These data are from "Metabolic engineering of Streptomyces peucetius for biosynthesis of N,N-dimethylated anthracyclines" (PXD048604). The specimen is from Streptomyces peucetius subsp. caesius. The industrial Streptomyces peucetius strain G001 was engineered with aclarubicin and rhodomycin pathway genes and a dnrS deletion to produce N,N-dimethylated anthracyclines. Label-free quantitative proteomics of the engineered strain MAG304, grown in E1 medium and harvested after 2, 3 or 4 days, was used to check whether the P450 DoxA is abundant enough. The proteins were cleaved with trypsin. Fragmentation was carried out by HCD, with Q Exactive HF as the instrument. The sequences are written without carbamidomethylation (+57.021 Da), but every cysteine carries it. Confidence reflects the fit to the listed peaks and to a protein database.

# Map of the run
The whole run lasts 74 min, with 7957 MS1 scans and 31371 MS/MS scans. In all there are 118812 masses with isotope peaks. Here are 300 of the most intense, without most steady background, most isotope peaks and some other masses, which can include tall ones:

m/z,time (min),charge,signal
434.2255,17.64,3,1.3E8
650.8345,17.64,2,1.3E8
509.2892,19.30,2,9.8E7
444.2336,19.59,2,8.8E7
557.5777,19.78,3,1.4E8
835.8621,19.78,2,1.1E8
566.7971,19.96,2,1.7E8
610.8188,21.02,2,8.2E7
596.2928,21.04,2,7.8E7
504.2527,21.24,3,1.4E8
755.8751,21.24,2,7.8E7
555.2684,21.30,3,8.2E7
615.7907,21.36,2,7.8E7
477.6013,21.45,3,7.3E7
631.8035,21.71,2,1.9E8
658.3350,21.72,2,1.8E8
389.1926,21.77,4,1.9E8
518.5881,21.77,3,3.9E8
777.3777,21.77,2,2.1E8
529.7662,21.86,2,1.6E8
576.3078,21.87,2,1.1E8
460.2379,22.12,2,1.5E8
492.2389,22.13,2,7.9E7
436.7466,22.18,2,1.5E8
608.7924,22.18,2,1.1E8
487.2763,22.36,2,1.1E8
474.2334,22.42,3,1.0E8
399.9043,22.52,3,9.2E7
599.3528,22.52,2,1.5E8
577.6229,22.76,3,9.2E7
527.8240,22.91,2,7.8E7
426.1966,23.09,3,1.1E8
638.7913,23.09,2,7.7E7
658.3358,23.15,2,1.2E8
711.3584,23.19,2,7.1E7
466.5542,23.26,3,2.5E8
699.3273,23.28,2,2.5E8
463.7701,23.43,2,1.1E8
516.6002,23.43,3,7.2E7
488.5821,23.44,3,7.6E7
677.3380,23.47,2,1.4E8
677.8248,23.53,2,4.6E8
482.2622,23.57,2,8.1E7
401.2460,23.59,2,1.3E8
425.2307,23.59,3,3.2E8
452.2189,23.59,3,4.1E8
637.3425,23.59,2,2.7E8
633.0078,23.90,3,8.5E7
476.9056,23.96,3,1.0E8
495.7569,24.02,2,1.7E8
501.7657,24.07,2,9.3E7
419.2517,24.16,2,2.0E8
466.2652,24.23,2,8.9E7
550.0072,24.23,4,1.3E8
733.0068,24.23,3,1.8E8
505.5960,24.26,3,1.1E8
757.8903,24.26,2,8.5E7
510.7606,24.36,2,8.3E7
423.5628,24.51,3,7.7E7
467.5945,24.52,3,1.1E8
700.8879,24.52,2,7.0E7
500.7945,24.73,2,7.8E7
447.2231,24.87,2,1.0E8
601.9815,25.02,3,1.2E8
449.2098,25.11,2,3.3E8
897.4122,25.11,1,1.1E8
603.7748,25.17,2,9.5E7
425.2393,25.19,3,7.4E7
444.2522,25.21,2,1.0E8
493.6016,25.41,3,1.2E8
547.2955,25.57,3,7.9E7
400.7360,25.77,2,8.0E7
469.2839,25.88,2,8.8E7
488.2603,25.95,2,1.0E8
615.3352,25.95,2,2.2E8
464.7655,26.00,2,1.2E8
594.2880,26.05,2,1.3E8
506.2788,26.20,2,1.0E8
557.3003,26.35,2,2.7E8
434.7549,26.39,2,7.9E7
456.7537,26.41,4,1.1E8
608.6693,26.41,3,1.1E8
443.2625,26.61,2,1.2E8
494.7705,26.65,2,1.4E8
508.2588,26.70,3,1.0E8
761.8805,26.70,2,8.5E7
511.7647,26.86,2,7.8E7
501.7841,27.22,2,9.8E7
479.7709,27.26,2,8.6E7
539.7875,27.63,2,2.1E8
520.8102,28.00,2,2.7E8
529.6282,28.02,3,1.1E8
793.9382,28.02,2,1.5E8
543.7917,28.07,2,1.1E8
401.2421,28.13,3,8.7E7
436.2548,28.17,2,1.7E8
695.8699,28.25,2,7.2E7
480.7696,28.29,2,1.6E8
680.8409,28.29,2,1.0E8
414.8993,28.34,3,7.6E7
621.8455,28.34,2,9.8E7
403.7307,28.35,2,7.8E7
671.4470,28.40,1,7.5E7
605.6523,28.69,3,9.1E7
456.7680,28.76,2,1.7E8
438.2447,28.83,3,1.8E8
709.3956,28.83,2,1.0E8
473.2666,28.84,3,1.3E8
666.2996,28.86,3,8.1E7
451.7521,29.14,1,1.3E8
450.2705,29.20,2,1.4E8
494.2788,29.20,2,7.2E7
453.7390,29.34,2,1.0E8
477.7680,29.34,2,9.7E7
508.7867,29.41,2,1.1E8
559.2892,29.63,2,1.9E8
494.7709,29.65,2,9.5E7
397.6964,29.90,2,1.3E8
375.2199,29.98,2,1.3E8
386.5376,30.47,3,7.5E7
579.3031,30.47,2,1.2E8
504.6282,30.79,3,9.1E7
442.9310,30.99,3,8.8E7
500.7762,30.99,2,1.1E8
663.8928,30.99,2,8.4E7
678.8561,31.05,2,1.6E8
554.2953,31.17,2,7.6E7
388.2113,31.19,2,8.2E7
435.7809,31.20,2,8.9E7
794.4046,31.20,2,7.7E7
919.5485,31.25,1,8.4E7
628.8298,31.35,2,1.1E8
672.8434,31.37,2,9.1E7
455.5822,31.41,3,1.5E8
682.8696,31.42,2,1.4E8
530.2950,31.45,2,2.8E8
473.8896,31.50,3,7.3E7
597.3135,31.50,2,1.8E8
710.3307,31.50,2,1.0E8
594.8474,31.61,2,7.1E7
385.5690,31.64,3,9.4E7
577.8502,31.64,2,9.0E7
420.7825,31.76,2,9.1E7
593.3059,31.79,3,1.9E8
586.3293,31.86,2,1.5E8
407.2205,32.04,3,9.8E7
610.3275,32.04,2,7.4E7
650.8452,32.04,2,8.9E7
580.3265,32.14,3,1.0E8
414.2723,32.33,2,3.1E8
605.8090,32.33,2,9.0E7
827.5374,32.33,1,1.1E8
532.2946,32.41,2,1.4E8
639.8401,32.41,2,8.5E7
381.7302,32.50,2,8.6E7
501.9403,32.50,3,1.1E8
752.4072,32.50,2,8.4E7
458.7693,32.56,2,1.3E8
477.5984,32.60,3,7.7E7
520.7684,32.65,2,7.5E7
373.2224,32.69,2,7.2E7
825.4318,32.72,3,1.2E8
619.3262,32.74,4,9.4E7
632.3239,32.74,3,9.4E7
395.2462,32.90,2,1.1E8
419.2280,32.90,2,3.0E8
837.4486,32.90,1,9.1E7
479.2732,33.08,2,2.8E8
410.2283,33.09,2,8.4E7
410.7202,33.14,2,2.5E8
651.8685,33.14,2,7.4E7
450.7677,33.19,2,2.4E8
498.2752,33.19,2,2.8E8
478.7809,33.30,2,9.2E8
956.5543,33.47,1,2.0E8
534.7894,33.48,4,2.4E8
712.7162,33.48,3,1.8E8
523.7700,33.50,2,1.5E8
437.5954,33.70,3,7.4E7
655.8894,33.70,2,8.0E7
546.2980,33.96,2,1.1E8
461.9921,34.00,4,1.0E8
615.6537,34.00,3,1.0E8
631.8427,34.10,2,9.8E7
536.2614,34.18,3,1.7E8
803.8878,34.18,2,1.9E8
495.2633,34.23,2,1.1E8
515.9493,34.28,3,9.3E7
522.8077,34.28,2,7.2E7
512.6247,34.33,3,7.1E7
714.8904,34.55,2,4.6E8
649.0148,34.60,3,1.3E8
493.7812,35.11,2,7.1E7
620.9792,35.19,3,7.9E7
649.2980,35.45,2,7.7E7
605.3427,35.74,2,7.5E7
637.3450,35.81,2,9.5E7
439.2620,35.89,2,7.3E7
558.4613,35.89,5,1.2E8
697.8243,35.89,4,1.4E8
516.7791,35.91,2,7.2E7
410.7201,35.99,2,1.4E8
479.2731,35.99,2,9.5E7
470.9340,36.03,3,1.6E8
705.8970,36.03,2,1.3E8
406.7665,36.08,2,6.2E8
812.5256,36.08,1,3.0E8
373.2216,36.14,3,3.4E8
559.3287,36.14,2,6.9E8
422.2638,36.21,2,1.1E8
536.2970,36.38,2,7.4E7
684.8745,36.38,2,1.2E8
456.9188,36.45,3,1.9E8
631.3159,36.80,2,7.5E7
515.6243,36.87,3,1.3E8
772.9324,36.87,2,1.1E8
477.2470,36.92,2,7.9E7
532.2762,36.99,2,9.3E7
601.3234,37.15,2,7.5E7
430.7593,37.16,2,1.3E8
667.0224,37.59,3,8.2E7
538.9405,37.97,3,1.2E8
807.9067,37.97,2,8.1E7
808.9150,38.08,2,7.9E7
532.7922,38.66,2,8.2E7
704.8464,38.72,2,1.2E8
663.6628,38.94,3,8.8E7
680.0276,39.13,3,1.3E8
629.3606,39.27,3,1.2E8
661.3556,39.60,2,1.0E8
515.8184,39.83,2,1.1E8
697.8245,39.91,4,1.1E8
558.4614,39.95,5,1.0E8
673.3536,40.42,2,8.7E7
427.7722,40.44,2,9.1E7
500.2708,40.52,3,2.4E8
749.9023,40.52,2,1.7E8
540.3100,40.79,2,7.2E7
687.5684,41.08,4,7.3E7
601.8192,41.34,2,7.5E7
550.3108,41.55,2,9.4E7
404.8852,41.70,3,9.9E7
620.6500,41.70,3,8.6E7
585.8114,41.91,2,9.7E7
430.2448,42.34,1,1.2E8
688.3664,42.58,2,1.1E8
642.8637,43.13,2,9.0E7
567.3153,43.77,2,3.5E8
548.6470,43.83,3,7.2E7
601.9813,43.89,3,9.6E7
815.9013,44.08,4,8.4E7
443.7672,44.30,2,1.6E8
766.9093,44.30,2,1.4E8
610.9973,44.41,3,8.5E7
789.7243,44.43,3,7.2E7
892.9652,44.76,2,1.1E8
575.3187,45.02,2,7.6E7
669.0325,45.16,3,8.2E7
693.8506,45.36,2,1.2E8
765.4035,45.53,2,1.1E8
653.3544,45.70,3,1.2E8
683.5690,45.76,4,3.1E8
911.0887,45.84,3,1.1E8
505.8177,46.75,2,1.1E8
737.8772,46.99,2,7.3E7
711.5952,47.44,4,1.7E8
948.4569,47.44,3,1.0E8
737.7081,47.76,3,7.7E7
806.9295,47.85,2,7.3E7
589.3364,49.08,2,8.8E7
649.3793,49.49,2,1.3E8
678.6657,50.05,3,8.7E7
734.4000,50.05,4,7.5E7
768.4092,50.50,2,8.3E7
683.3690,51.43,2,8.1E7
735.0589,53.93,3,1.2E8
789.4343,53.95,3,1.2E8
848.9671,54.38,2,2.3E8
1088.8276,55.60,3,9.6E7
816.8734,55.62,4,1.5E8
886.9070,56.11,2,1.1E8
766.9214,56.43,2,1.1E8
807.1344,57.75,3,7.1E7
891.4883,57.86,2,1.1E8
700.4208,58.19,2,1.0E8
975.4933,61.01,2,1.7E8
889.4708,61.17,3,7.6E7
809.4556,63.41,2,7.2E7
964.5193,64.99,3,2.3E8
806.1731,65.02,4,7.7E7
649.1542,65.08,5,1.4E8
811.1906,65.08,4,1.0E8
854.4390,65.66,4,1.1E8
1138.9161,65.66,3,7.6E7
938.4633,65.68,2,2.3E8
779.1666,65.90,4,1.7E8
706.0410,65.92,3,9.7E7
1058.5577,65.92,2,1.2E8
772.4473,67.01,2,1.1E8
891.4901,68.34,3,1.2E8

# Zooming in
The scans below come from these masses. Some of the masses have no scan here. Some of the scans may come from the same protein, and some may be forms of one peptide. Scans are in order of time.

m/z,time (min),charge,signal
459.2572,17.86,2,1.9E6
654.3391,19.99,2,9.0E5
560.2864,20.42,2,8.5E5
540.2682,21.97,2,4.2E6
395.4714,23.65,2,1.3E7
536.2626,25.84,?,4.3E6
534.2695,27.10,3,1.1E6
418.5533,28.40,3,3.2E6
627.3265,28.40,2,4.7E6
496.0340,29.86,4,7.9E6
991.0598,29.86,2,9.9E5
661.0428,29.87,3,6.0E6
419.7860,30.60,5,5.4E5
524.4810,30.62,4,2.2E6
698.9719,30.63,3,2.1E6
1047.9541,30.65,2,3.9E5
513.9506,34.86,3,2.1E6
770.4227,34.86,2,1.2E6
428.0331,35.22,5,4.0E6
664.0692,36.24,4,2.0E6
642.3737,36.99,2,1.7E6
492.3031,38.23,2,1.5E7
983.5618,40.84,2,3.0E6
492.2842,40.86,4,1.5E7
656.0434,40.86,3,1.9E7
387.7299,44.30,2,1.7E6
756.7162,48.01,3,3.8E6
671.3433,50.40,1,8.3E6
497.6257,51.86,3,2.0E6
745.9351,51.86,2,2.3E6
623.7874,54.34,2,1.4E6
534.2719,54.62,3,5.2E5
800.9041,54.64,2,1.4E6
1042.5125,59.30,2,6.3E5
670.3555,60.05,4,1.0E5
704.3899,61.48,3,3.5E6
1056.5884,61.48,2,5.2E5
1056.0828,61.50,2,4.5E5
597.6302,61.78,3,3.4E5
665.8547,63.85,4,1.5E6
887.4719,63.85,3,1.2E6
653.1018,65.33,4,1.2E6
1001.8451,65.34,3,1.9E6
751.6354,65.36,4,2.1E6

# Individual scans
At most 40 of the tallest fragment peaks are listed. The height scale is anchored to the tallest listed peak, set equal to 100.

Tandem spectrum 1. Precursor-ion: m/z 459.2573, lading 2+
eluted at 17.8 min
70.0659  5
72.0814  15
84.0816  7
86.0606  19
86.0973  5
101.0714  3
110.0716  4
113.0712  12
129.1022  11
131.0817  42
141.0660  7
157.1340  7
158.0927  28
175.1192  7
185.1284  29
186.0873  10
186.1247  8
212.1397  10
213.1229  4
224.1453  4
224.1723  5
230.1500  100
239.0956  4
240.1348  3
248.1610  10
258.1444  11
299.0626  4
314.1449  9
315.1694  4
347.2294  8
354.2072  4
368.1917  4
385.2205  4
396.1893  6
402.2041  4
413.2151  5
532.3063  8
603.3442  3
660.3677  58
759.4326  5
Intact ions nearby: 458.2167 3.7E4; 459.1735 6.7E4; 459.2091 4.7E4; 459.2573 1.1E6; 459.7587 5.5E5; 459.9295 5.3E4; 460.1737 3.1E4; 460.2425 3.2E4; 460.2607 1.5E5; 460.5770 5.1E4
Best candidate: KGEAGNTLK
Certainty: 40%
Annotated peaks: 258.1444 (y5-NH3++) | 129.1022 (y1-H2O) | 186.1247 (b2) | 532.3063 (y5) | 84.0816 (imm. K-NH3) | 86.0973 (imm. L/I) | 368.1917 (b4-H2O) | 315.1694 (b3) | 603.3442 (y6)

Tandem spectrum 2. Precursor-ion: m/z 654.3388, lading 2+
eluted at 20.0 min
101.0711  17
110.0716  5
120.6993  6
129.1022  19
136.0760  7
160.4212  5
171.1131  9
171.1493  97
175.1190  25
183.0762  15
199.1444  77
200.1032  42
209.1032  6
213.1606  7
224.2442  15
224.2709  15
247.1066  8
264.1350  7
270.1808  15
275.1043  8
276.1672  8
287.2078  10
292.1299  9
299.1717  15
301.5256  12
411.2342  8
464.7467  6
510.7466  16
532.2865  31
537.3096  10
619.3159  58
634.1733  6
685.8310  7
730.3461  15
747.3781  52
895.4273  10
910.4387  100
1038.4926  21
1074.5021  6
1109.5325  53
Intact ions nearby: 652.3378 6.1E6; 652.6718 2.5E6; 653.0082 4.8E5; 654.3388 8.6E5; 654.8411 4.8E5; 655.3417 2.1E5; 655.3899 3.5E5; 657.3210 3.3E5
Best candidate: VVAQYQSGAQTR
Certainty: 99%
Source protein: Molybdopterin oxidoreductase family protein (OGH68_11240, A0ABY6I8A7)
Annotated peaks: 910.4387 (y8) | 171.1493 (a2) | 199.1444 (b2) | 619.3159 (y6) | 1109.5325 (y10) | 747.3781 (y7) | 200.1032 (AQ internal) | 532.2865 (y5) | 175.1190 (y1) | 1038.4926 (y9) | 101.0711 (imm. Q) | 510.7466 (y9-H2O++) | 270.1808 (b3) | 730.3461 (y7-NH3) | 299.1717 (VAQ internal) | 171.1131 (VA internal) | 292.1299 (QY internal) | 276.1672 (y2) | 264.1350 (QY-CO internal) | 136.0760 (imm. Y)

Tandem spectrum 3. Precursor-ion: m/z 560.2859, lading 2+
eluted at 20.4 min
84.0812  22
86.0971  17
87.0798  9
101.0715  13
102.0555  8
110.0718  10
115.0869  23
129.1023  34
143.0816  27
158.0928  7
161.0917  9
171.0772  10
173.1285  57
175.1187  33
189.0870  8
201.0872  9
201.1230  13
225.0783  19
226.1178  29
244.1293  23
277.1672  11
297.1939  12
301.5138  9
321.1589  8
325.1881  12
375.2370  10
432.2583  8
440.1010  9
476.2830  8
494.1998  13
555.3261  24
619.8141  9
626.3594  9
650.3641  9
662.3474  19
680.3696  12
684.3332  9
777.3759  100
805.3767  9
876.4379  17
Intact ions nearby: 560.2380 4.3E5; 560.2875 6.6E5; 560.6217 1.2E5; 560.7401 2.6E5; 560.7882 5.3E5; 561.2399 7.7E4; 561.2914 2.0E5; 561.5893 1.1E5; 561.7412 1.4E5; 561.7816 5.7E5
Best candidate: AATVDGETVTR
Certainty: 99%
Source protein: Cation diffusion facilitator family transporter (OGH68_13760, A0ABY6I619)
Annotated peaks: 777.3759 (y7) | 173.1285 (TV-CO internal) | 175.1187 (y1) | 226.1178 (b3-H2O) | 143.0816 (b2) | 115.0869 (a2) | 244.1293 (b3) | 662.3474 (y6) | 876.4379 (y8) | 201.1230 (TV internal) | 325.1881 (b4-H2O) | 375.2370 (y3) | 102.0555 (imm. E) | 476.2830 (y4) | 158.0928 (y1-NH3)

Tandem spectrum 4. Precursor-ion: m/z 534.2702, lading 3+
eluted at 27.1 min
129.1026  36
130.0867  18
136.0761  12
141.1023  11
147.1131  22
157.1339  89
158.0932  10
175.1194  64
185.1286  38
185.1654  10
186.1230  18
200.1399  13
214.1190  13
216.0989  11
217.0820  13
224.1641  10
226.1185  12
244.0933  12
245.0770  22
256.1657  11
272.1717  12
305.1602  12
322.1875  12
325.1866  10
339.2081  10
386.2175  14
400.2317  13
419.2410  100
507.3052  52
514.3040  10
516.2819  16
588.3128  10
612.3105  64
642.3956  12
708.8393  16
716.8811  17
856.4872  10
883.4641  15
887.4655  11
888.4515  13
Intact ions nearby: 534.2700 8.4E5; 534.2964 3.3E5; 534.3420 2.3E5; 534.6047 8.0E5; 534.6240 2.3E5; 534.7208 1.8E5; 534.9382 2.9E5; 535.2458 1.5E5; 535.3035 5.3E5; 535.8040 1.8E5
Best candidate: IADAEDVVQDAWLR
Certainty: 60%
Annotated peaks: 157.1339 (a2) | 175.1194 (y1) | 185.1286 (b2) | 708.8393 (y12++) | 887.4655 (y7) | 158.0932 (y1-NH3)

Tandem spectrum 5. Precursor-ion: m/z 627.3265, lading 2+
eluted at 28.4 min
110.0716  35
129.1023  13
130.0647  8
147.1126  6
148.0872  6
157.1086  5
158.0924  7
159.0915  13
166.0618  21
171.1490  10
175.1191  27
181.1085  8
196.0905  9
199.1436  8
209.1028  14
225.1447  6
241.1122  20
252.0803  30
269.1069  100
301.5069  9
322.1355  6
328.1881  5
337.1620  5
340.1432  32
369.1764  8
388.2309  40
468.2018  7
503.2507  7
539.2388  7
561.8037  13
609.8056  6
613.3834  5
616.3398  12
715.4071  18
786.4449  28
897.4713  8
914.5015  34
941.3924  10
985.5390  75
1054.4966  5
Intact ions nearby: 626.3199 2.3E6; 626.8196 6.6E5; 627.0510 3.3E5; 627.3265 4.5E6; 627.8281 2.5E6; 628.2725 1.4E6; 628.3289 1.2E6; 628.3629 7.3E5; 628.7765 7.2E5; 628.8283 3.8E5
Best candidate: MHAQAVIDAAAR
Certainty: 99%
Source protein: IclR family transcriptional regulator NdgR (ndgR, A0ABY6IFK5)
Annotated peaks: 269.1069 (b2) | 985.5390 (y10) | 388.2309 (y4) | 110.0716 (imm. H) | 914.5015 (y9) | 340.1432 (b3) | 786.4449 (y8) | 175.1191 (y1) | 241.1122 (a2) | 715.4071 (y7) | 209.1028 (HA internal) | 561.8037 (y11++) | 616.3398 (y6) | 897.4713 (y9-NH3) | 181.1085 (HA-CO internal) | 158.0924 (y1-NH3) | 539.2388 (b5) | 468.2018 (b4) | 503.2507 (y5) | 322.1355 (b3-H2O) | 328.1881 (VID internal) | 157.1086 (y1-H2O) | 337.1620 (HAQ internal)

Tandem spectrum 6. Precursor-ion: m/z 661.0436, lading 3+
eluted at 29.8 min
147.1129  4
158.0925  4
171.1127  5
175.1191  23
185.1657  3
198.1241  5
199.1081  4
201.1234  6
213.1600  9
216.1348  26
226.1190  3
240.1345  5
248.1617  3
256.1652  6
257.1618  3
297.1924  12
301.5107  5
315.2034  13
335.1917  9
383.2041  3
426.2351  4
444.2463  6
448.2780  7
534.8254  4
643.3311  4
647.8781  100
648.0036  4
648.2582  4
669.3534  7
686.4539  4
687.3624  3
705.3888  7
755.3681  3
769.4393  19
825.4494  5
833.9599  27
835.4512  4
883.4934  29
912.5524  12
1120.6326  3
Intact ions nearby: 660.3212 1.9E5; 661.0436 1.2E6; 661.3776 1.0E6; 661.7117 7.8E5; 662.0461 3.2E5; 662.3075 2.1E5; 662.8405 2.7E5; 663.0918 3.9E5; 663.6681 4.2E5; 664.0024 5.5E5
Best candidate: SKVEKDPERPEIVVTVR
Certainty: 99%
Source protein: DNA-binding response regulator MtrA (mtrA, A0ABY6I871)
Annotated peaks: 647.8781 (y11++) | 883.4934 (y15++) | 833.9599 (y14++) | 216.1348 (b2) | 175.1191 (y1) | 769.4393 (y13++) | 315.2034 (b3) | 912.5524 (y8) | 297.1924 (b3-H2O) | 213.1600 (IV internal) | 669.3534 (b6-H2O) | 705.3888 (y12++) | 201.1234 (VT internal) | 444.2463 (b4) | 198.1241 (b2-H2O) | 825.4494 (y14-NH3++) | 199.1081 (b2-NH3) | 686.4539 (y6) | 158.0925 (y1-NH3) | 534.8254 (y9++) | 426.2351 (b4-H2O) | 185.1657 (IV-CO internal) | 257.1618 (y2-NH3) | 687.3624 (b6) | 383.2041 (PER internal)

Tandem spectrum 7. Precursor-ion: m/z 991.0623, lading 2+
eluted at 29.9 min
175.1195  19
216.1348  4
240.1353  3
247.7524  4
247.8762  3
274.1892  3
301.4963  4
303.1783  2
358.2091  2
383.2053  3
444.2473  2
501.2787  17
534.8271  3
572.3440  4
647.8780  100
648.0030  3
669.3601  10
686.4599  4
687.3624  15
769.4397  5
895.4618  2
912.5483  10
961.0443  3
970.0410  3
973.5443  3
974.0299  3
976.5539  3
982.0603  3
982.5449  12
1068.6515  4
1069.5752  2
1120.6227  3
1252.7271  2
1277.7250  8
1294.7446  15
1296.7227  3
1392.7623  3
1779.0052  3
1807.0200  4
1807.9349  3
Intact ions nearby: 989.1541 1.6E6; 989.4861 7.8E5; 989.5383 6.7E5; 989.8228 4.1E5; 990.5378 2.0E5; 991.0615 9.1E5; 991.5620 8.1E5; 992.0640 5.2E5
The same neutral mass as scan 6, in a different charge state and at about the same time. Recurring here: that scan's b4, b6, y1, y6, y8, y9++, y11++ and y13++.
Best candidate: SKVEKDPERPEIVVTVR
Certainty: 99%
Source protein: DNA-binding response regulator MtrA (mtrA, A0ABY6I871)
Annotated peaks: 647.8780 (y11++) | 175.1195 (y1) | 1294.7446 (y11) | 687.3624 (b6) | 982.5449 (precursor-NH3++) | 669.3601 (b6-H2O) | 912.5483 (y8) | 1277.7250 (y11-NH3) | 769.4397 (y13++) | 686.4599 (y6) | 1807.0200 (b16) | 1068.6515 (y9) | 572.3440 (b5) | 216.1348 (b2) | 1779.0052 (a16) | 274.1892 (y2) | 1392.7623 (y12-NH3) | 383.2053 (PER internal) | 982.0603 (precursor-H2O++) | 534.8271 (y9++) | 1069.5752 (b9) | 444.2473 (b4) | 358.2091 (y3-NH3) | 895.4618 (b8-H2O)

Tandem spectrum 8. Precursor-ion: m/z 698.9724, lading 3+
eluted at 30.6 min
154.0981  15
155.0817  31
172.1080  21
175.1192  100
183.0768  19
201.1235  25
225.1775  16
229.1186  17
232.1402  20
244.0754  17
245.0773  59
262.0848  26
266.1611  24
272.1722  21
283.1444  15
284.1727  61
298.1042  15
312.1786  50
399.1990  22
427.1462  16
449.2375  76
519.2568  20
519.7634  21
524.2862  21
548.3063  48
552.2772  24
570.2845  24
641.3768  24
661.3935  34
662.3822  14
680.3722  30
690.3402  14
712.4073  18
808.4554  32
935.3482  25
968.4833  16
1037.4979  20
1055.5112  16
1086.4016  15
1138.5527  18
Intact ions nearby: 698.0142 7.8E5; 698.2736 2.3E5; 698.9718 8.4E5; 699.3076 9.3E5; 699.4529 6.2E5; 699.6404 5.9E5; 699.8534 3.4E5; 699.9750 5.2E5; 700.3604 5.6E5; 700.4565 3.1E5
Best candidate: QQDEFTCMSCFLVHHR
Certainty: 99%
Annotated peaks: 175.1192 (y1) | 449.2375 (y3) | 312.1786 (y2) | 548.3063 (y4) | 661.3935 (y5) | 808.4554 (y6) | 519.7634 (y8-H2O++ isotope) | 519.2568 (y8-H2O++) | 1037.4979 (y8-H2O) | 968.4833 (y7) | 1055.5112 (y8)

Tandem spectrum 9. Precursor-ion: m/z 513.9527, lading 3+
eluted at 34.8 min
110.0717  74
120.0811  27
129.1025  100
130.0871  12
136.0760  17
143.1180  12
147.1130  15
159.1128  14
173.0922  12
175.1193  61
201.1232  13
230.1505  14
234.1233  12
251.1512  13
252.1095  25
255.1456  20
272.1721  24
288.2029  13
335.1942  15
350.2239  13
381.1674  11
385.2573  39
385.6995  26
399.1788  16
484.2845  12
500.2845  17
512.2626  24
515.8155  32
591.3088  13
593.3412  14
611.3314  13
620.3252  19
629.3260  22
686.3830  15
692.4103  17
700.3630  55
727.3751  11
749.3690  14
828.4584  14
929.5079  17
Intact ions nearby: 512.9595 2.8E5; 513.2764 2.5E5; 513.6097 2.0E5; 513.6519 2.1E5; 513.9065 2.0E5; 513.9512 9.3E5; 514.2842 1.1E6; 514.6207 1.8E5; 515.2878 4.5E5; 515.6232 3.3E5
Best candidate: HNFLVTKAEDIPR
Certainty: 90%
Annotated peaks: 110.0717 (imm. H) | 175.1193 (y1) | 700.3630 (y6) | 385.2573 (y3) | 120.0811 (imm. F) | 252.1095 (b2) | 272.1721 (y2) | 512.2626 (b4) | 629.3260 (y5) | 255.1456 (y2-NH3) | 500.2845 (y4) | 929.5079 (y8) | 399.1788 (b3) | 230.1505 (TK internal) | 828.4584 (y7) | 201.1232 (VT internal) | 611.3314 (b5) | 381.1674 (b3-H2O)

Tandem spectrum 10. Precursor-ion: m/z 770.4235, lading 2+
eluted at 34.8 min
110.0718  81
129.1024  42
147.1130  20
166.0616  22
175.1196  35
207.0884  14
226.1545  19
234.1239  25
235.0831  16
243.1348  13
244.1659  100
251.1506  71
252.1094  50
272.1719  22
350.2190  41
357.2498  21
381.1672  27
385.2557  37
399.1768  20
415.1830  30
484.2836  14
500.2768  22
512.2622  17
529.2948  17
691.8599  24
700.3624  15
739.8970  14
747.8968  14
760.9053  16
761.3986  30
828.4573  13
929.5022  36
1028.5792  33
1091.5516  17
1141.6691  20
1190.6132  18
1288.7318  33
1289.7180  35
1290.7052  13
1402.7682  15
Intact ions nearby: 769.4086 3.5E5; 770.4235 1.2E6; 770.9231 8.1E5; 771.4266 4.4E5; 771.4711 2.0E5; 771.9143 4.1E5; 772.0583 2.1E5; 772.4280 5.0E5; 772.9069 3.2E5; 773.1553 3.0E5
Same neutral mass as scan 9, in a different charge state and at about the same time. Recurring here: scan 9's b3, b4, y1, y2, y3, y6, y7 and y8.
Best candidate: HNFLVTKAEDIPR
Certainty: 99%
Annotated peaks: 110.0718 (imm. H) | 252.1094 (b2) | 385.2557 (y3) | 929.5022 (y8) | 175.1196 (y1) | 1028.5792 (y9) | 1288.7318 (y11) | 381.1672 (b3-H2O) | 272.1719 (y2) | 399.1768 (b3) | 1141.6691 (y10) | 512.2622 (b4) | 235.0831 (b2-NH3) | 1402.7682 (y12) | 700.3624 (y6) | 828.4573 (y7)

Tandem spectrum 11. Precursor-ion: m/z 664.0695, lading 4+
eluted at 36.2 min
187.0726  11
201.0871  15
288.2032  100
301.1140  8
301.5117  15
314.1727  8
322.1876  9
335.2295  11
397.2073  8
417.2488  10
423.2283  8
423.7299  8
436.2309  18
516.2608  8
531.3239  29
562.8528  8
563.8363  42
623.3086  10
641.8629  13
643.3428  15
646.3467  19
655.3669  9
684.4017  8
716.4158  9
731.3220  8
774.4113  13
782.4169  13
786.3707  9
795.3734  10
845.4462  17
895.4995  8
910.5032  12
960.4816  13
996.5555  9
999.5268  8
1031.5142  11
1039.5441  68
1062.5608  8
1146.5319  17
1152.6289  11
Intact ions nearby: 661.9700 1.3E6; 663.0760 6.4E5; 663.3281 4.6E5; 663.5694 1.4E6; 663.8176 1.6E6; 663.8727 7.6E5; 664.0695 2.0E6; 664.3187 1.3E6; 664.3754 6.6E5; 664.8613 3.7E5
Best candidate: no peptide assigned
A peptide near this m/z would explain some peaks: AELTIRPEEIR, charge 2, m/z 663.87; its peaks: 201.0871 (b2) | 288.2032 (y2) | 314.1727 (b3) | 417.2488 (y3) | 643.3428 (y5) | 684.4017 (b6) | 910.5032 (b8) | 1039.5441 (b9) | 1152.6289 (b10)

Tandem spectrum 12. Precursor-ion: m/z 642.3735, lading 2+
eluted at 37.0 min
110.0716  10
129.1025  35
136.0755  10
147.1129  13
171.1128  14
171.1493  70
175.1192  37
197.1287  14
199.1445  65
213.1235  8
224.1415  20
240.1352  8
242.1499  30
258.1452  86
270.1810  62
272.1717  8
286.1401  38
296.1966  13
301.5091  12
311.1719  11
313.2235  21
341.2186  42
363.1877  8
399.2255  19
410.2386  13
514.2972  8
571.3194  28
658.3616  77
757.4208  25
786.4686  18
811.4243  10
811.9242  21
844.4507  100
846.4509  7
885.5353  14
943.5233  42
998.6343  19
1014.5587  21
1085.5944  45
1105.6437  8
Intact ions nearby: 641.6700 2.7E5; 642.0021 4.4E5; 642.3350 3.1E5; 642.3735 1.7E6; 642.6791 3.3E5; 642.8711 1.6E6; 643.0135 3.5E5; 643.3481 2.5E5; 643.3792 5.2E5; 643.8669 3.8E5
Best candidate: VVAAVSVSGPIER
Certainty: 99%
Source protein: IclR family transcriptional regulator NdgR (ndgR, A0ABY6IFK5)
Annotated peaks: 844.4507 (y8) | 258.1452 (AVS internal) | 171.1493 (a2) | 199.1445 (b2) | 270.1810 (b3) | 1085.5944 (y11) | 943.5233 (y9) | 341.2186 (b4) | 175.1192 (y1) | 242.1499 (VAA internal) | 571.3194 (y5) | 757.4208 (y7) | 313.2235 (a4) | 1014.5587 (y10) | 171.1128 (VA internal) | 514.2972 (y4) | 240.1352 (AVS-H2O internal)

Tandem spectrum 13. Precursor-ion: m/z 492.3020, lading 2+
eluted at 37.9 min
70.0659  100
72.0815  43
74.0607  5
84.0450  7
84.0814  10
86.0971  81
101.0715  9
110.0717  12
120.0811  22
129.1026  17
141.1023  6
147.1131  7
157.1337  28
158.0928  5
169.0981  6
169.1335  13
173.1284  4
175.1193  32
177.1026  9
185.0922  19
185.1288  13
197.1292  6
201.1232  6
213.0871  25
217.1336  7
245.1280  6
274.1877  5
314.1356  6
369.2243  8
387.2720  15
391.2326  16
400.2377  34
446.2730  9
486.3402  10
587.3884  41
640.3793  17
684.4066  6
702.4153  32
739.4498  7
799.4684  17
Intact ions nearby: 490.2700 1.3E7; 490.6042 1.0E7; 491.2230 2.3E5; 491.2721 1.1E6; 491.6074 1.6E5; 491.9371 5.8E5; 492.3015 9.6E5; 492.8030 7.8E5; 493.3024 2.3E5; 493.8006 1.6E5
Best candidate: LAPDTVLVR
Certainty: 90%
Annotated peaks: 70.0659 (imm. P) | 86.0971 (imm. L/I) | 72.0815 (imm. V) | 587.3884 (y5) | 400.2377 (y7++) | 175.1193 (y1) | 702.4153 (y6) | 157.1337 (a2) | 213.0871 (PD internal) | 185.0922 (PD-CO internal) | 799.4684 (y7) | 391.2326 (y7-H2O++) | 387.2720 (y3) | 185.1288 (b2) | 486.3402 (y4) | 314.1356 (PDT internal) | 169.0981 (AP internal) | 141.1023 (AP-CO internal) | 201.1232 (TV internal) | 684.4066 (y6-H2O) | 74.0607 (imm. T) | 274.1877 (y2) | 158.0928 (y1-NH3) | 173.1284 (TV-CO internal)

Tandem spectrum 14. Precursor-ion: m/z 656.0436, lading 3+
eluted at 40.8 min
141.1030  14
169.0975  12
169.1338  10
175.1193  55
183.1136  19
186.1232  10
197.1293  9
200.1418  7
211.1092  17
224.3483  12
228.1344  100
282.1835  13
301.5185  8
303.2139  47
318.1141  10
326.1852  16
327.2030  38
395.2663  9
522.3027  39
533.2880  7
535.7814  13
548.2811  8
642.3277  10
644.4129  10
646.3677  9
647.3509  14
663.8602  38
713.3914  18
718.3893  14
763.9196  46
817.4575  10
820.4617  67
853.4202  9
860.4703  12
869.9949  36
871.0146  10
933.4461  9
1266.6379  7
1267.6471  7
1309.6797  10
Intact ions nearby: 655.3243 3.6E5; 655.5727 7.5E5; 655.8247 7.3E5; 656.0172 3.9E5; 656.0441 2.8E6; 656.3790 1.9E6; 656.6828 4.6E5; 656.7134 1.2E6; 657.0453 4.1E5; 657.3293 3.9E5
Best candidate: INVLTVPADQRDVLEKR
Certainty: 99%
Annotated peaks: 228.1344 (b2) | 820.4617 (y14++) | 175.1193 (y1) | 303.2139 (y2) | 763.9196 (y13++) | 522.3027 (y8++) | 327.2030 (b3) | 663.8602 (y11++) | 869.9949 (y15++) | 713.3914 (y12++) | 211.1092 (b2-NH3) | 141.1030 (PA-CO internal) | 169.0975 (PA internal) | 644.4129 (y5) | 169.1338 (VP-CO internal) | 1309.6797 (y11-NH3) | 197.1293 (VP internal) | 200.1418 (a2)
Likely interfering peptide: RFTQLVDSTTVAVNASTR, charge 3, m/z 656.02; its peaks: 548.2811 (y5) | 646.3677 (b5) | 647.3509 (y6) | 718.3893 (y7) | 817.4575 (y8)

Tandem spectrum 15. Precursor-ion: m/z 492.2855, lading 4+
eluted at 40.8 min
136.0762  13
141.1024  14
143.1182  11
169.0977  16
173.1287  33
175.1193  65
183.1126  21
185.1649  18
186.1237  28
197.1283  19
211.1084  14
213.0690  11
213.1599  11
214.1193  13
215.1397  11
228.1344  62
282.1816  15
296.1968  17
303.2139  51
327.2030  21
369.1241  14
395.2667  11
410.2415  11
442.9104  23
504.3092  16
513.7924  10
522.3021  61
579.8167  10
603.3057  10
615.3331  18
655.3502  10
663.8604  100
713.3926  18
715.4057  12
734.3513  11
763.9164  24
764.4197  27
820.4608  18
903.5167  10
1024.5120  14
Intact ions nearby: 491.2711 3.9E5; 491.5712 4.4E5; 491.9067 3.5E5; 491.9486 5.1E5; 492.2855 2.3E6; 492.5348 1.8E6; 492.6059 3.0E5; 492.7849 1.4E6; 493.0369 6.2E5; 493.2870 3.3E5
Same neutral mass as scan 14, in a different charge state and at about the same time. Shared peaks include that scan's b3, y1, y2, y8++, y11++, y12++, y13++ and y14++.
Best candidate: INVLTVPADQRDVLEKR
Certainty: 99%
Annotated peaks: 663.8604 (y11++) | 175.1193 (y1) | 228.1344 (b2) | 522.3021 (y8++) | 303.2139 (y2) | 186.1237 (NV-CO internal) | 764.4197 (y13++ isotope) | 763.9164 (y13++) | 442.9104 (y11+++) | 327.2030 (b3) | 197.1283 (VP internal) | 820.4608 (y14++) | 615.3331 (y10++) | 713.3926 (y12++) | 185.1649 (VL-CO internal) | 169.0977 (PA internal) | 141.1024 (PA-CO internal) | 211.1084 (b2-NH3) | 214.1193 (NV internal) | 215.1397 (LT internal) | 213.1599 (VL internal) | 513.7924 (y8-NH3++) | 655.3502 (y11-NH3++) | 579.8167 (y9++)

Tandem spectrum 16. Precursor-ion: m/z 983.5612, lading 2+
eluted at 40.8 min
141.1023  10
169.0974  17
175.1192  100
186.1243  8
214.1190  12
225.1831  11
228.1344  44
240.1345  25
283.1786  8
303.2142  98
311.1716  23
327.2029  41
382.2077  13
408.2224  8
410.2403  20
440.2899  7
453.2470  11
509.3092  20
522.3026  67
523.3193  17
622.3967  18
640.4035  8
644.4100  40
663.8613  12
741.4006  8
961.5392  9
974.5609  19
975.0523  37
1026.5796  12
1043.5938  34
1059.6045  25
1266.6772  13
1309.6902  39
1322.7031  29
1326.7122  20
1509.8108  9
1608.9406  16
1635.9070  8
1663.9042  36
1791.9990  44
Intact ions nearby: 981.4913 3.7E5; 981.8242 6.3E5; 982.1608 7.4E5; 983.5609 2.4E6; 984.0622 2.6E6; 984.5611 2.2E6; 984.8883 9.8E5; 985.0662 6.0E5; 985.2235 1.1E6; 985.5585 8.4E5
Same neutral mass as scan 14, in a different charge state and at about the same time. Shared peaks include scan 14's b2, b3, y1, y2, y5, y8++ and y11++.
Best candidate: INVLTVPADQRDVLEKR
Certainty: 99%
Annotated peaks: 175.1192 (y1) | 303.2142 (y2) | 522.3026 (y8++) | 1791.9990 (b16) | 228.1344 (b2) | 327.2029 (b3) | 644.4100 (y5) | 1309.6902 (y11-NH3) | 975.0523 (precursor-NH3++) | 1663.9042 (b15) | 1043.5938 (y8) | 1322.7031 (b12) | 1326.7122 (y11) | 974.5609 (precursor-H2O++) | 622.3967 (b6-H2O) | 523.3193 (b5-H2O) | 169.0974 (PA internal) | 1026.5796 (y8-NH3) | 214.1190 (NV internal) | 663.8613 (y11++) | 141.1023 (PA-CO internal) | 1509.8108 (y13-NH3) | 186.1243 (NV-CO internal) | 640.4035 (b6) | 1635.9070 (a15) | 440.2899 (b4)

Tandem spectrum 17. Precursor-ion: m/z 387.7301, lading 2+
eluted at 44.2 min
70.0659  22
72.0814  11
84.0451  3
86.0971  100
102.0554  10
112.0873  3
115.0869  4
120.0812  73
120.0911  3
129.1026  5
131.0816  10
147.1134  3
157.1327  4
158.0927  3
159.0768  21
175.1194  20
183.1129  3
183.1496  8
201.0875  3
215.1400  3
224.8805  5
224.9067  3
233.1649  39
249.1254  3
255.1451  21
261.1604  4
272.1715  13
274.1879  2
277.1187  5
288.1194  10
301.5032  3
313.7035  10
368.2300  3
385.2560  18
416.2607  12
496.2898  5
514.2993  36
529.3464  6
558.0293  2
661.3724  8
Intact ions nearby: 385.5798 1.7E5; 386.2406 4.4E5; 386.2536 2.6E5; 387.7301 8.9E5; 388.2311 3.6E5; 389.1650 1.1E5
Best candidate: unknown

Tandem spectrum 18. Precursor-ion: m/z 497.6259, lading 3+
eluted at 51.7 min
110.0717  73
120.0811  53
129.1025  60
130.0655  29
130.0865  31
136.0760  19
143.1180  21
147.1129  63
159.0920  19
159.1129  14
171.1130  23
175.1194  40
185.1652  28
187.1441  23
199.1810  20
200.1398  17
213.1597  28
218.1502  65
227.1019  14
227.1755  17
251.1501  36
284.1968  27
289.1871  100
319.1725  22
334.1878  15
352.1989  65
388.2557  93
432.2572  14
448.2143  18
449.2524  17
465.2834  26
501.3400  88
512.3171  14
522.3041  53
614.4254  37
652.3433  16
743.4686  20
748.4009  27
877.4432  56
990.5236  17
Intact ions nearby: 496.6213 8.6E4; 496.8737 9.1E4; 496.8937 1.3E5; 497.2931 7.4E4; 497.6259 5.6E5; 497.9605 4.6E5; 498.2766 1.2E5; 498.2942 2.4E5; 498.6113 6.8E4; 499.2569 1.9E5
Best candidate: TLHLGPEELLVAAK
Certainty: 99%
Source protein: Cation diffusion facilitator family transporter (OGH68_13760, A0ABY6I619)
Annotated peaks: 289.1871 (y3) | 388.2557 (y4) | 501.3400 (y5) | 110.0717 (imm. H) | 352.1989 (b3) | 218.1502 (y2) | 147.1129 (y1) | 129.1025 (y1-H2O) | 877.4432 (b8) | 522.3041 (b5) | 614.4254 (y6) | 251.1501 (LH internal) | 130.0865 (y1-NH3) | 213.1597 (LV internal) | 185.1652 (LV-CO internal) | 748.4009 (b7) | 284.1968 (LVA internal) | 465.2834 (b4) | 187.1441 (a2) | 171.1130 (LG internal) | 143.1180 (LG-CO internal) | 743.4686 (y7) | 199.1810 (LL-CO internal) | 227.1755 (LL internal) | 200.1398 (y2-H2O) | 990.5236 (b9) | 334.1878 (b3-H2O) | 227.1019 (PE internal)

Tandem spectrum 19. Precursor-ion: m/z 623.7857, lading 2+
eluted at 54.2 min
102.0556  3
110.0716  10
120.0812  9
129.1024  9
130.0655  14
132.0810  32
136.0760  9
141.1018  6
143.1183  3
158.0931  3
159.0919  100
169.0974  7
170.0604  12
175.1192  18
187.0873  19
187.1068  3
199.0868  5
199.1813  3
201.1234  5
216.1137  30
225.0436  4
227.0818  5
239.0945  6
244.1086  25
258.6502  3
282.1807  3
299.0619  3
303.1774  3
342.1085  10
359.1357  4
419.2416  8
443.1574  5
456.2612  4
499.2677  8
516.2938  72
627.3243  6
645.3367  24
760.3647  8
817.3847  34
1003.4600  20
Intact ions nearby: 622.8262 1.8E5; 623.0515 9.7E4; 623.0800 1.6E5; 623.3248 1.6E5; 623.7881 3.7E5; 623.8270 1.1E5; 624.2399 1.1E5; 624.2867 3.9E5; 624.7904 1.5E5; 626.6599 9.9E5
Best candidate: GWWGDEPPFR
Certainty: 98%
Annotated peaks: 159.0919 (imm. W) | 516.2938 (y4) | 817.3847 (y7) | 216.1137 (a2) | 244.1086 (b2) | 645.3367 (y5) | 1003.4600 (y8) | 175.1192 (y1) | 120.0812 (imm. F) | 419.2416 (y3) | 760.3647 (y6) | 499.2677 (y4-NH3) | 627.3243 (y5-H2O) | 359.1357 (WGD internal) | 158.0931 (y1-NH3) | 102.0556 (imm. E)

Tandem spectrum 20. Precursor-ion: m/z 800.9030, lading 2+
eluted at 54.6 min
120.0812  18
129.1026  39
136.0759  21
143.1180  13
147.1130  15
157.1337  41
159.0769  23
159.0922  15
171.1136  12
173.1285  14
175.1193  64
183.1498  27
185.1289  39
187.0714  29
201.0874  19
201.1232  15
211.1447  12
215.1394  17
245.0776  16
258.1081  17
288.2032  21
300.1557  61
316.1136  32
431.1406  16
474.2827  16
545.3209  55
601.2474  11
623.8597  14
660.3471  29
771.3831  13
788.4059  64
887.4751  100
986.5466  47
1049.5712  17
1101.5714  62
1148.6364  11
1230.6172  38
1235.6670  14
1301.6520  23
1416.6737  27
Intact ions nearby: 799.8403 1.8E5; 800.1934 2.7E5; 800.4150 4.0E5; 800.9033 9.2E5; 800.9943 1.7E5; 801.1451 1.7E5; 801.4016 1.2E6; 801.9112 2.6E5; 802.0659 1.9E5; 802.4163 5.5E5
Best candidate: IADAEDVVQDAWLR
Certainty: 99%
Annotated peaks: 887.4751 (y7) | 788.4059 (y6) | 175.1193 (y1) | 1101.5714 (y9) | 300.1557 (b3) | 545.3209 (y4) | 986.5466 (y8) | 157.1337 (a2) | 185.1289 (b2) | 1230.6172 (y10) | 316.1136 (DAE internal) | 187.0714 (AD internal) | 660.3471 (y5) | 1416.6737 (y12) | 1301.6520 (y11) | 159.0769 (AD-CO internal) | 288.2032 (y2) | 201.0874 (AE internal) | 258.1081 (ADA internal) | 474.2827 (y3) | 431.1406 (DAED internal) | 245.0776 (ED internal) | 159.0922 (imm. W) | 771.3831 (y6-NH3)

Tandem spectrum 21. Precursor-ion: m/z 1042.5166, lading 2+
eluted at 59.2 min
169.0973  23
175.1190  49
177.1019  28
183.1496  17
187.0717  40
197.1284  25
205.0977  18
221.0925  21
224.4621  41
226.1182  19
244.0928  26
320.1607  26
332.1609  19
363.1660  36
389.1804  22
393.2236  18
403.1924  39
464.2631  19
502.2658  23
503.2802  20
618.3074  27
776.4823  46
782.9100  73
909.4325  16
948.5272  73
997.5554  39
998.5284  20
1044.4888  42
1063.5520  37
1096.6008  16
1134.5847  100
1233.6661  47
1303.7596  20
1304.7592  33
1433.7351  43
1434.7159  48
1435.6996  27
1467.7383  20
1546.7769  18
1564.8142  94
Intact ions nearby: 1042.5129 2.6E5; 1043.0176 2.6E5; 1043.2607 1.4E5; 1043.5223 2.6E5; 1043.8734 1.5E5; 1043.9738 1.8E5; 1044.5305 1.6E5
Best candidate: GEGFEPSFVADGDKALAAFR
Certainty: 90%
Source protein: DNA-binding response regulator MtrA (mtrA, A0ABY6I871)
Annotated peaks: 1134.5847 (y11) | 1564.8142 (y15) | 782.9100 (y15++) | 948.5272 (y9) | 175.1190 (y1) | 1233.6661 (y12) | 776.4823 (y7) | 187.0717 (b2) | 1063.5520 (y10) | 177.1019 (GF-CO internal) | 244.0928 (b3) | 502.2658 (PSFVA internal) | 464.2631 (y4) | 332.1609 (PSF internal) | 393.2236 (y3) | 205.0977 (GF internal)

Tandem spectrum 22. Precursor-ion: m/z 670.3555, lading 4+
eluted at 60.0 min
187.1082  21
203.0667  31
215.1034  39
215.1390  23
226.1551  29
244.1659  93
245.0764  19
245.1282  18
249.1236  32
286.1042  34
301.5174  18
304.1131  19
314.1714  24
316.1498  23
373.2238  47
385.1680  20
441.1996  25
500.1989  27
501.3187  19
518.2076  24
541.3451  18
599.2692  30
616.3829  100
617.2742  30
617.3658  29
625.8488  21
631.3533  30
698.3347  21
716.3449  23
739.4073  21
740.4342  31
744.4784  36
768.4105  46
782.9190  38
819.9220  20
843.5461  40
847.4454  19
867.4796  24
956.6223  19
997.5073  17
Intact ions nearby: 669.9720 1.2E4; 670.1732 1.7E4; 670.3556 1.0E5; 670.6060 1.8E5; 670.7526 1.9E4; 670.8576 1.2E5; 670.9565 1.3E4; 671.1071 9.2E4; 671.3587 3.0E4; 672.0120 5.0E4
Best candidate: SDTVDVVVGLESGADDYIVKPFKPK
Certainty: 99%
Source protein: DNA-binding response regulator MtrA (mtrA, A0ABY6I871)
Annotated peaks: 616.3829 (y5) | 244.1659 (y2) | 373.2238 (KPF internal) | 843.5461 (y7) | 215.1034 (VD internal) | 782.9190 (y14++) | 744.4784 (y6) | 286.1042 (b3-H2O) | 203.0667 (b2) | 599.2692 (b6-H2O) | 617.2742 (b6) | 226.1551 (y2-H2O) | 500.1989 (b5-H2O) | 314.1714 (VDV internal) | 518.2076 (b5) | 716.3449 (b7) | 316.1498 (DTV internal) | 739.4073 (y13++) | 698.3347 (b7-H2O) | 187.1082 (VD-CO internal) | 385.1680 (b4-H2O) | 501.3187 (y4-H2O) | 304.1131 (b3) | 847.4454 (y15++) | 956.6223 (y8) | 245.1282 (PF internal)

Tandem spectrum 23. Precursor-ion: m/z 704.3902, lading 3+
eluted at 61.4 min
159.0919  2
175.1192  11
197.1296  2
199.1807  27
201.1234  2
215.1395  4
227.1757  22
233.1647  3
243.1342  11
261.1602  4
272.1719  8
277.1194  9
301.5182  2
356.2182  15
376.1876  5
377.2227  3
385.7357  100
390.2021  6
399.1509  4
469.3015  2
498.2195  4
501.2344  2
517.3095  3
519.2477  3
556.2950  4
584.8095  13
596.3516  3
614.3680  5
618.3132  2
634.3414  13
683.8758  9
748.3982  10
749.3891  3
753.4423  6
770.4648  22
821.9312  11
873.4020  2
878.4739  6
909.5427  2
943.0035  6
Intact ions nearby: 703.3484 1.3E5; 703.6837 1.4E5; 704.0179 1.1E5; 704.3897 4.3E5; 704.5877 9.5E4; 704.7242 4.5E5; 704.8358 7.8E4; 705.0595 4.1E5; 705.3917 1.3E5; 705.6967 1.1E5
Best candidate: LLELFEVVGPEDPRVTAAR
Certainty: 99%
Annotated peaks: 385.7357 (y7++) | 199.1807 (a2) | 770.4648 (y7) | 227.1757 (b2) | 356.2182 (b3) | 584.8095 (y11++) | 634.3414 (y12++) | 821.9312 (y15++) | 175.1192 (y1) | 243.1342 (LE internal) | 748.3982 (y14++) | 683.8758 (y13++) | 277.1194 (FE internal) | 753.4423 (y7-NH3) | 943.0035 (y17++) | 878.4739 (y16++) | 390.2021 (ELF internal) | 376.1876 (FEV internal) | 399.1509 (GPED internal) | 215.1395 (LE-CO internal) | 261.1602 (LF internal) | 556.2950 (y10++) | 377.2227 (y7-NH3++) | 519.2477 (ELFE internal) | 596.3516 (PRVTAA internal) | 517.3095 (y5) | 233.1647 (LF-CO internal) | 201.1234 (VT internal) | 469.3015 (b4)

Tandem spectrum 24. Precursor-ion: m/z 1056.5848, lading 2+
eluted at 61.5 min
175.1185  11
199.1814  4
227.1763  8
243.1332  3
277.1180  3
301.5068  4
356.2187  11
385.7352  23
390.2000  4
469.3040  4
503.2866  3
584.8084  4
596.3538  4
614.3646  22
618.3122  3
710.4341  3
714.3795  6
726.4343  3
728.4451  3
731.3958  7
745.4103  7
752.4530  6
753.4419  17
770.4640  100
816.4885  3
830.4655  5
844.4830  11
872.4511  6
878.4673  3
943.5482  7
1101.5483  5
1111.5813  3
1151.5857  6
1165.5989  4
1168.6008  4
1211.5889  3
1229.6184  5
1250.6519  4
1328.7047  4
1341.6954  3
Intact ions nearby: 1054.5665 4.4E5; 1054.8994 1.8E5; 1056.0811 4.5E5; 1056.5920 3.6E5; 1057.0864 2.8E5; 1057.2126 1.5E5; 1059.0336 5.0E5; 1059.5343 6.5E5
Best candidate: LLELFEVVGPEDPRVTAAR selected as M+1
Certainty: 99%
Annotated peaks: 770.4640 (y7) | 753.4419 (y7-NH3) | 356.2187 (b3) | 844.4830 (b7) | 175.1185 (y1) | 227.1763 (b2) | 943.5482 (b8) | 745.4103 (b6) | 752.4530 (y7-H2O) | 1151.5857 (y11-NH3) | 584.8084 (y11++) | 1250.6519 (y12-NH3) | 1168.6008 (y11) | 199.1814 (a2) | 596.3538 (PRVTAA internal) | 469.3040 (b4) | 390.2000 (ELF internal) | 1341.6954 (b12) | 277.1180 (FE internal) | 878.4673 (y16++) | 1111.5813 (y10) | 243.1332 (LE internal) | 816.4885 (a7) | 503.2866 (LELF internal)

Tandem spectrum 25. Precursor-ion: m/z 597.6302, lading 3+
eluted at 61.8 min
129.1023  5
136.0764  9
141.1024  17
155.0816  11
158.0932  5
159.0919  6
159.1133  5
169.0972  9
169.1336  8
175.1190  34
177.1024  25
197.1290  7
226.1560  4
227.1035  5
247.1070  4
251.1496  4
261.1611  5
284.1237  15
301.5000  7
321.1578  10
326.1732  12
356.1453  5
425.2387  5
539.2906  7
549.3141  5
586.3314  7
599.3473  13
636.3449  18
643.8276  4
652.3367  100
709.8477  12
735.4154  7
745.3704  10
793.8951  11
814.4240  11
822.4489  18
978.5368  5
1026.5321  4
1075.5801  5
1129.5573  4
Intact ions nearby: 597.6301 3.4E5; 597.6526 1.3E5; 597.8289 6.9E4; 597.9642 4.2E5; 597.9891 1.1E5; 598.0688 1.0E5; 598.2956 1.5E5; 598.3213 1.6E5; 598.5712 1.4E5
Best candidate: GFPADPEEVFEELRR
Certainty: 99%
Source protein: Molybdopterin oxidoreductase family protein (OGH68_11240, A0ABY6I8A7)
Annotated peaks: 652.3367 (y10++) | 175.1190 (y1) | 177.1024 (a2) | 141.1024 (PA-CO internal) | 284.1237 (PAD internal) | 709.8477 (y11++) | 793.8951 (y13++) | 745.3704 (y12++) | 169.0972 (PA internal) | 539.2906 (y8++) | 356.1453 (PEE internal) | 158.0932 (y1-NH3) | 227.1035 (PE internal) | 425.2387 (y6++) | 643.8276 (y10-NH3++)

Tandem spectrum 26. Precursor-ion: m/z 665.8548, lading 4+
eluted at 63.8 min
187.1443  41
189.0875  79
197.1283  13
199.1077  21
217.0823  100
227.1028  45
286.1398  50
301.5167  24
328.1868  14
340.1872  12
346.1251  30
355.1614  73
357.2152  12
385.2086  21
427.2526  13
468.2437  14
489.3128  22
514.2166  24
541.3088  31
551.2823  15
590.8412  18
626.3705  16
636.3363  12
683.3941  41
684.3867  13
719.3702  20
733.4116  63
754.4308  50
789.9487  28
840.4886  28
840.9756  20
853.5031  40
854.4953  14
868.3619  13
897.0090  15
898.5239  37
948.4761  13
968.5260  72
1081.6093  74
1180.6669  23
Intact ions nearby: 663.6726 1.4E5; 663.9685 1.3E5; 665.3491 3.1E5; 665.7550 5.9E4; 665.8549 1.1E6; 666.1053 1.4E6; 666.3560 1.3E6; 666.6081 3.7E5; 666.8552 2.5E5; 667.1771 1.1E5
Best candidate: SEEPAPEQLTIGDLVIDVAGHSVKR
Certainty: 99%
Source protein: DNA-binding response regulator MtrA (mtrA, A0ABY6I871)
Annotated peaks: 217.0823 (b2) | 189.0875 (a2) | 1081.6093 (y10) | 355.1614 (PEQ internal) | 968.5260 (y9) | 733.4116 (y14++) | 286.1398 (IGD internal) | 754.4308 (y7) | 227.1028 (EP internal) | 683.3941 (y6) | 853.5031 (y8) | 541.3088 (y10++) | 346.1251 (b3) | 840.4886 (y16++) | 789.9487 (y15++) | 514.2166 (b5) | 1180.6669 (y11) | 489.3128 (y4) | 199.1077 (EP-CO internal) | 385.2086 (GDLV internal) | 590.8412 (y11++) | 626.3705 (y5) | 897.0090 (y17++) | 328.1868 (DLV internal) | 468.2437 (PEQL internal) | 427.2526 (y8++) | 868.3619 (b8) | 636.3363 (PAPEQL internal)

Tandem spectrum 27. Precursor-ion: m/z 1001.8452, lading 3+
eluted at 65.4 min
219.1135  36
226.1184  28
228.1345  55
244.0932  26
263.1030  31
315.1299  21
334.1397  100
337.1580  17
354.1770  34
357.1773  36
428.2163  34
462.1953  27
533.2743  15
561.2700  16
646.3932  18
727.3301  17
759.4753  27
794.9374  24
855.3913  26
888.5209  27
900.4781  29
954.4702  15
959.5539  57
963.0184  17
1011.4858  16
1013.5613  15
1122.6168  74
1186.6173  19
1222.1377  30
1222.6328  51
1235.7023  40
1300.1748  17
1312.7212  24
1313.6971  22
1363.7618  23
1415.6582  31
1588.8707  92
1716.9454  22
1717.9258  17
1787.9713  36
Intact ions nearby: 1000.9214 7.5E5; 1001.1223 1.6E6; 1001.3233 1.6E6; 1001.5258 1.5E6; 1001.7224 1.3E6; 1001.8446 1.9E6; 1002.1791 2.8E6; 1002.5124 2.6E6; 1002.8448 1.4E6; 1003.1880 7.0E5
Best candidate: AFDAGVANFWHAQPQQLYAELTRLEK
Certainty: 99%
Annotated peaks: 334.1397 (b3) | 1588.8707 (y13) | 1122.6168 (y9) | 959.5539 (y8) | 228.1345 (AGV internal) | 1222.6328 (y20++ isotope) | 1235.7023 (y10) | 1787.9713 (y15) | 219.1135 (b2) | 354.1770 (QPQ internal) | 263.1030 (FD internal) | 1415.6582 (b13) | 1222.1377 (y20++) | 226.1184 (QP internal) | 888.5209 (y7) | 759.4753 (y6) | 462.1953 (b5) | 244.0932 (DAG internal) | 794.9374 (y13++) | 1363.7618 (y11) | 1716.9454 (y14) | 1186.6173 (y19++) | 646.3932 (y5) | 963.0184 (y16++) | 1300.1748 (y22++) | 561.2700 (b6) | 533.2743 (a6)

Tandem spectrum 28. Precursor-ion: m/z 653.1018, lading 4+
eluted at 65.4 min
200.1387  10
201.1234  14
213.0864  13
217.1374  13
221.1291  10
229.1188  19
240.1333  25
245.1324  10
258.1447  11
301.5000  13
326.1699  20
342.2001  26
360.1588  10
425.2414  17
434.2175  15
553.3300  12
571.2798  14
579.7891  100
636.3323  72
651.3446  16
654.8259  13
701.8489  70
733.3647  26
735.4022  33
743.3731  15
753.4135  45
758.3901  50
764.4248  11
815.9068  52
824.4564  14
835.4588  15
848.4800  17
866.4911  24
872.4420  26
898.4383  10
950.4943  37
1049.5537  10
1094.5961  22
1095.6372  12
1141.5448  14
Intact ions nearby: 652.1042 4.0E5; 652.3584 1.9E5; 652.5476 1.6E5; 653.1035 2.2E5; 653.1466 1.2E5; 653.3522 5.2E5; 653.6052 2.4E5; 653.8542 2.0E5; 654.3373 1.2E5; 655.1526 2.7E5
Best candidate: EAKPDLVLLDLMLPGRDGIEVCR
Certainty: 90%
Source protein: DNA-binding response regulator MtrA (mtrA, A0ABY6I871)
Annotated peaks: 579.7891 (y10++) | 636.3323 (y11++) | 701.8489 (y12++) | 815.9068 (y14++) | 758.3901 (y13++) | 753.4135 (b7) | 735.4022 (b7-H2O) | 733.3647 (y6) | 872.4420 (y15++) | 342.2001 (LLD internal) | 866.4911 (b8) | 1094.5961 (b10) | 326.1699 (PDL internal) | 229.1188 (DL internal) | 848.4800 (b8-H2O) | 425.2414 (b8-NH3++) | 434.2175 (y3) | 1141.5448 (y10-NH3) | 571.2798 (y10-NH3++) | 201.1234 (DL-CO internal) | 217.1374 (LM-CO internal) | 213.0864 (PD internal) | 360.1588 (DLM internal) | 245.1324 (LM internal) | 200.1387 (AK internal)

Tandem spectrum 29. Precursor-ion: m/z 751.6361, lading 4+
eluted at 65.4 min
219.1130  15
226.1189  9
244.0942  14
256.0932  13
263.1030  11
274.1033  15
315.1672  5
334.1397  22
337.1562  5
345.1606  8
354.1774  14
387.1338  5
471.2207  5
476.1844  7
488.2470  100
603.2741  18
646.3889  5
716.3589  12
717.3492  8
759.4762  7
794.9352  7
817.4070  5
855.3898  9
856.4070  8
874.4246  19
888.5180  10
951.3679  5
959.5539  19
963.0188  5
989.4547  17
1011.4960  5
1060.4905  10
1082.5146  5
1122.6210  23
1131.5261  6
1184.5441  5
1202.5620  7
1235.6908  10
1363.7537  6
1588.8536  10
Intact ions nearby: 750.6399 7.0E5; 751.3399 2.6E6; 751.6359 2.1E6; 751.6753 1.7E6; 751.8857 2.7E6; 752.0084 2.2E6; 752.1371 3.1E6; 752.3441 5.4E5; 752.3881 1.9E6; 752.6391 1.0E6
The same neutral mass as scan 27, at another charge and at about the same time. Recurring here: that scan's y7, y8, y9, y10, y11, y13, y13++ and y16++.
Best candidate: AFDAGVANFWHAQPQQLYAELTRLEK
Certainty: 90%
Annotated peaks: 1122.6210 (y9) | 334.1397 (b3) | 959.5539 (y8) | 219.1130 (b2) | 354.1774 (QPQ internal) | 244.0942 (DAG internal) | 1235.6908 (y10) | 1588.8536 (y13) | 888.5180 (y7) | 794.9352 (y13++) | 759.4762 (y6) | 1363.7537 (y11) | 963.0188 (y16++) | 646.3889 (y5)
Likely interfering peptide: DASMAMCALVAAADGTIDPSER, charge 3, m/z 751.34; its peaks: 274.1033 (b3) | 476.1844 (b5) | 488.2470 (y4) | 603.2741 (y5) | 716.3589 (y6) | 817.4070 (y7) | 874.4246 (y8) | 951.3679 (b9) | 989.4547 (y9) | 1060.4905 (y10) | 1131.5261 (y11) | 1202.5620 (y12)

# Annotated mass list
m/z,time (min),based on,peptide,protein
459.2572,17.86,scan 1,KGEAGNTLK (only a guess),-
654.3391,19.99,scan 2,VVAQYQSGAQTR,Molybdopterin oxidoreductase family protein (A0ABY6I8A7)
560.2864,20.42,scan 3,AATVDGETVTR,Cation diffusion facilitator family transporter (A0ABY6I619)
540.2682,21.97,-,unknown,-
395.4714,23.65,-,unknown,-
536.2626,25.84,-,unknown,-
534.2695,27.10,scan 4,IADAEDVVQDAWLR (uncertain),-
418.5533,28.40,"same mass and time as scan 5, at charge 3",MHAQAVIDAAAR,ndgR
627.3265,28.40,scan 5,MHAQAVIDAAAR,ndgR
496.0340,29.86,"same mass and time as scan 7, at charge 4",SKVEKDPERPEIVVTVR,mtrA
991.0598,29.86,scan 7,SKVEKDPERPEIVVTVR,mtrA
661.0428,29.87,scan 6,SKVEKDPERPEIVVTVR,mtrA
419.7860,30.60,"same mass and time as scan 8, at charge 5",QQDEFTCMSCFLVHHR,-
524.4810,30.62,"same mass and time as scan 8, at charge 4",QQDEFTCMSCFLVHHR,-
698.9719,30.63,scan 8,QQDEFTCMSCFLVHHR,-
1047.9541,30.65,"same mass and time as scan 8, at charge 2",QQDEFTCMSCFLVHHR,-
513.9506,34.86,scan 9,HNFLVTKAEDIPR,-
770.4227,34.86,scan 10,HNFLVTKAEDIPR,-
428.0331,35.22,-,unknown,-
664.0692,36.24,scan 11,unknown,-
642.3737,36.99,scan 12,VVAAVSVSGPIER,ndgR
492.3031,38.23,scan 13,LAPDTVLVR,-
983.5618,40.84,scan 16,INVLTVPADQRDVLEKR,-
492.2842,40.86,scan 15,INVLTVPADQRDVLEKR,-
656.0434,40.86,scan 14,INVLTVPADQRDVLEKR,-
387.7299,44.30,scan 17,unknown,-
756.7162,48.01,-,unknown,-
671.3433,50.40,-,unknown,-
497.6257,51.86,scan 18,TLHLGPEELLVAAK,Cation diffusion facilitator family transporter (A0ABY6I619)
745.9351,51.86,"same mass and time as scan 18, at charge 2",TLHLGPEELLVAAK,Cation diffusion facilitator family transporter (A0ABY6I619)
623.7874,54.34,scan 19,GWWGDEPPFR,-
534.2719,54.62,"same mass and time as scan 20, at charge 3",IADAEDVVQDAWLR,-
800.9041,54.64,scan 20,IADAEDVVQDAWLR,-
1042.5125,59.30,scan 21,GEGFEPSFVADGDKALAAFR,mtrA
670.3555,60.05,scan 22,SDTVDVVVGLESGADDYIVKPFKPK,mtrA
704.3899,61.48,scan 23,LLELFEVVGPEDPRVTAAR,-
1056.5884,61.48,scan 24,LLELFEVVGPEDPRVTAAR selected as M+1,-
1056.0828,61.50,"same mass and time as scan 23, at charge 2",LLELFEVVGPEDPRVTAAR,-
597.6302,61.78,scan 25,GFPADPEEVFEELRR,Molybdopterin oxidoreductase family protein (A0ABY6I8A7)
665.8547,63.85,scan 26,SEEPAPEQLTIGDLVIDVAGHSVKR,mtrA
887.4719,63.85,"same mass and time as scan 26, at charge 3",SEEPAPEQLTIGDLVIDVAGHSVKR,mtrA
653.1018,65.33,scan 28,EAKPDLVLLDLMLPGRDGIEVCR,mtrA
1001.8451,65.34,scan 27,AFDAGVANFWHAQPQQLYAELTRLEK,-
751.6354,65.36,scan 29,AFDAGVANFWHAQPQQLYAELTRLEK,-

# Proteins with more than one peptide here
- Scans 2 and 25: 2 peptides of Molybdopterin oxidoreductase family protein (OGH68_11240, A0ABY6I8A7). These scans cover residues 499-513 and 596-607 of its 708 residues.
- Scans 3 and 18: 2 peptides of Cation diffusion facilitator family transporter (OGH68_13760, A0ABY6I619). These scans cover residues 232-242 and 248-261 of its 322 residues.
- Scans 5 and 12: 2 peptides of IclR family transcriptional regulator NdgR (ndgR, A0ABY6IFK5). These scans cover residues 198-210 and 218-229 of its 238 residues.
- Scans 6, 7, 21, 22, 26 and 28: 5 peptides of DNA-binding response regulator MtrA (mtrA, A0ABY6I871). These scans cover residues 24-66, 83-107, 120-144 and 200-216 of its 225 residues.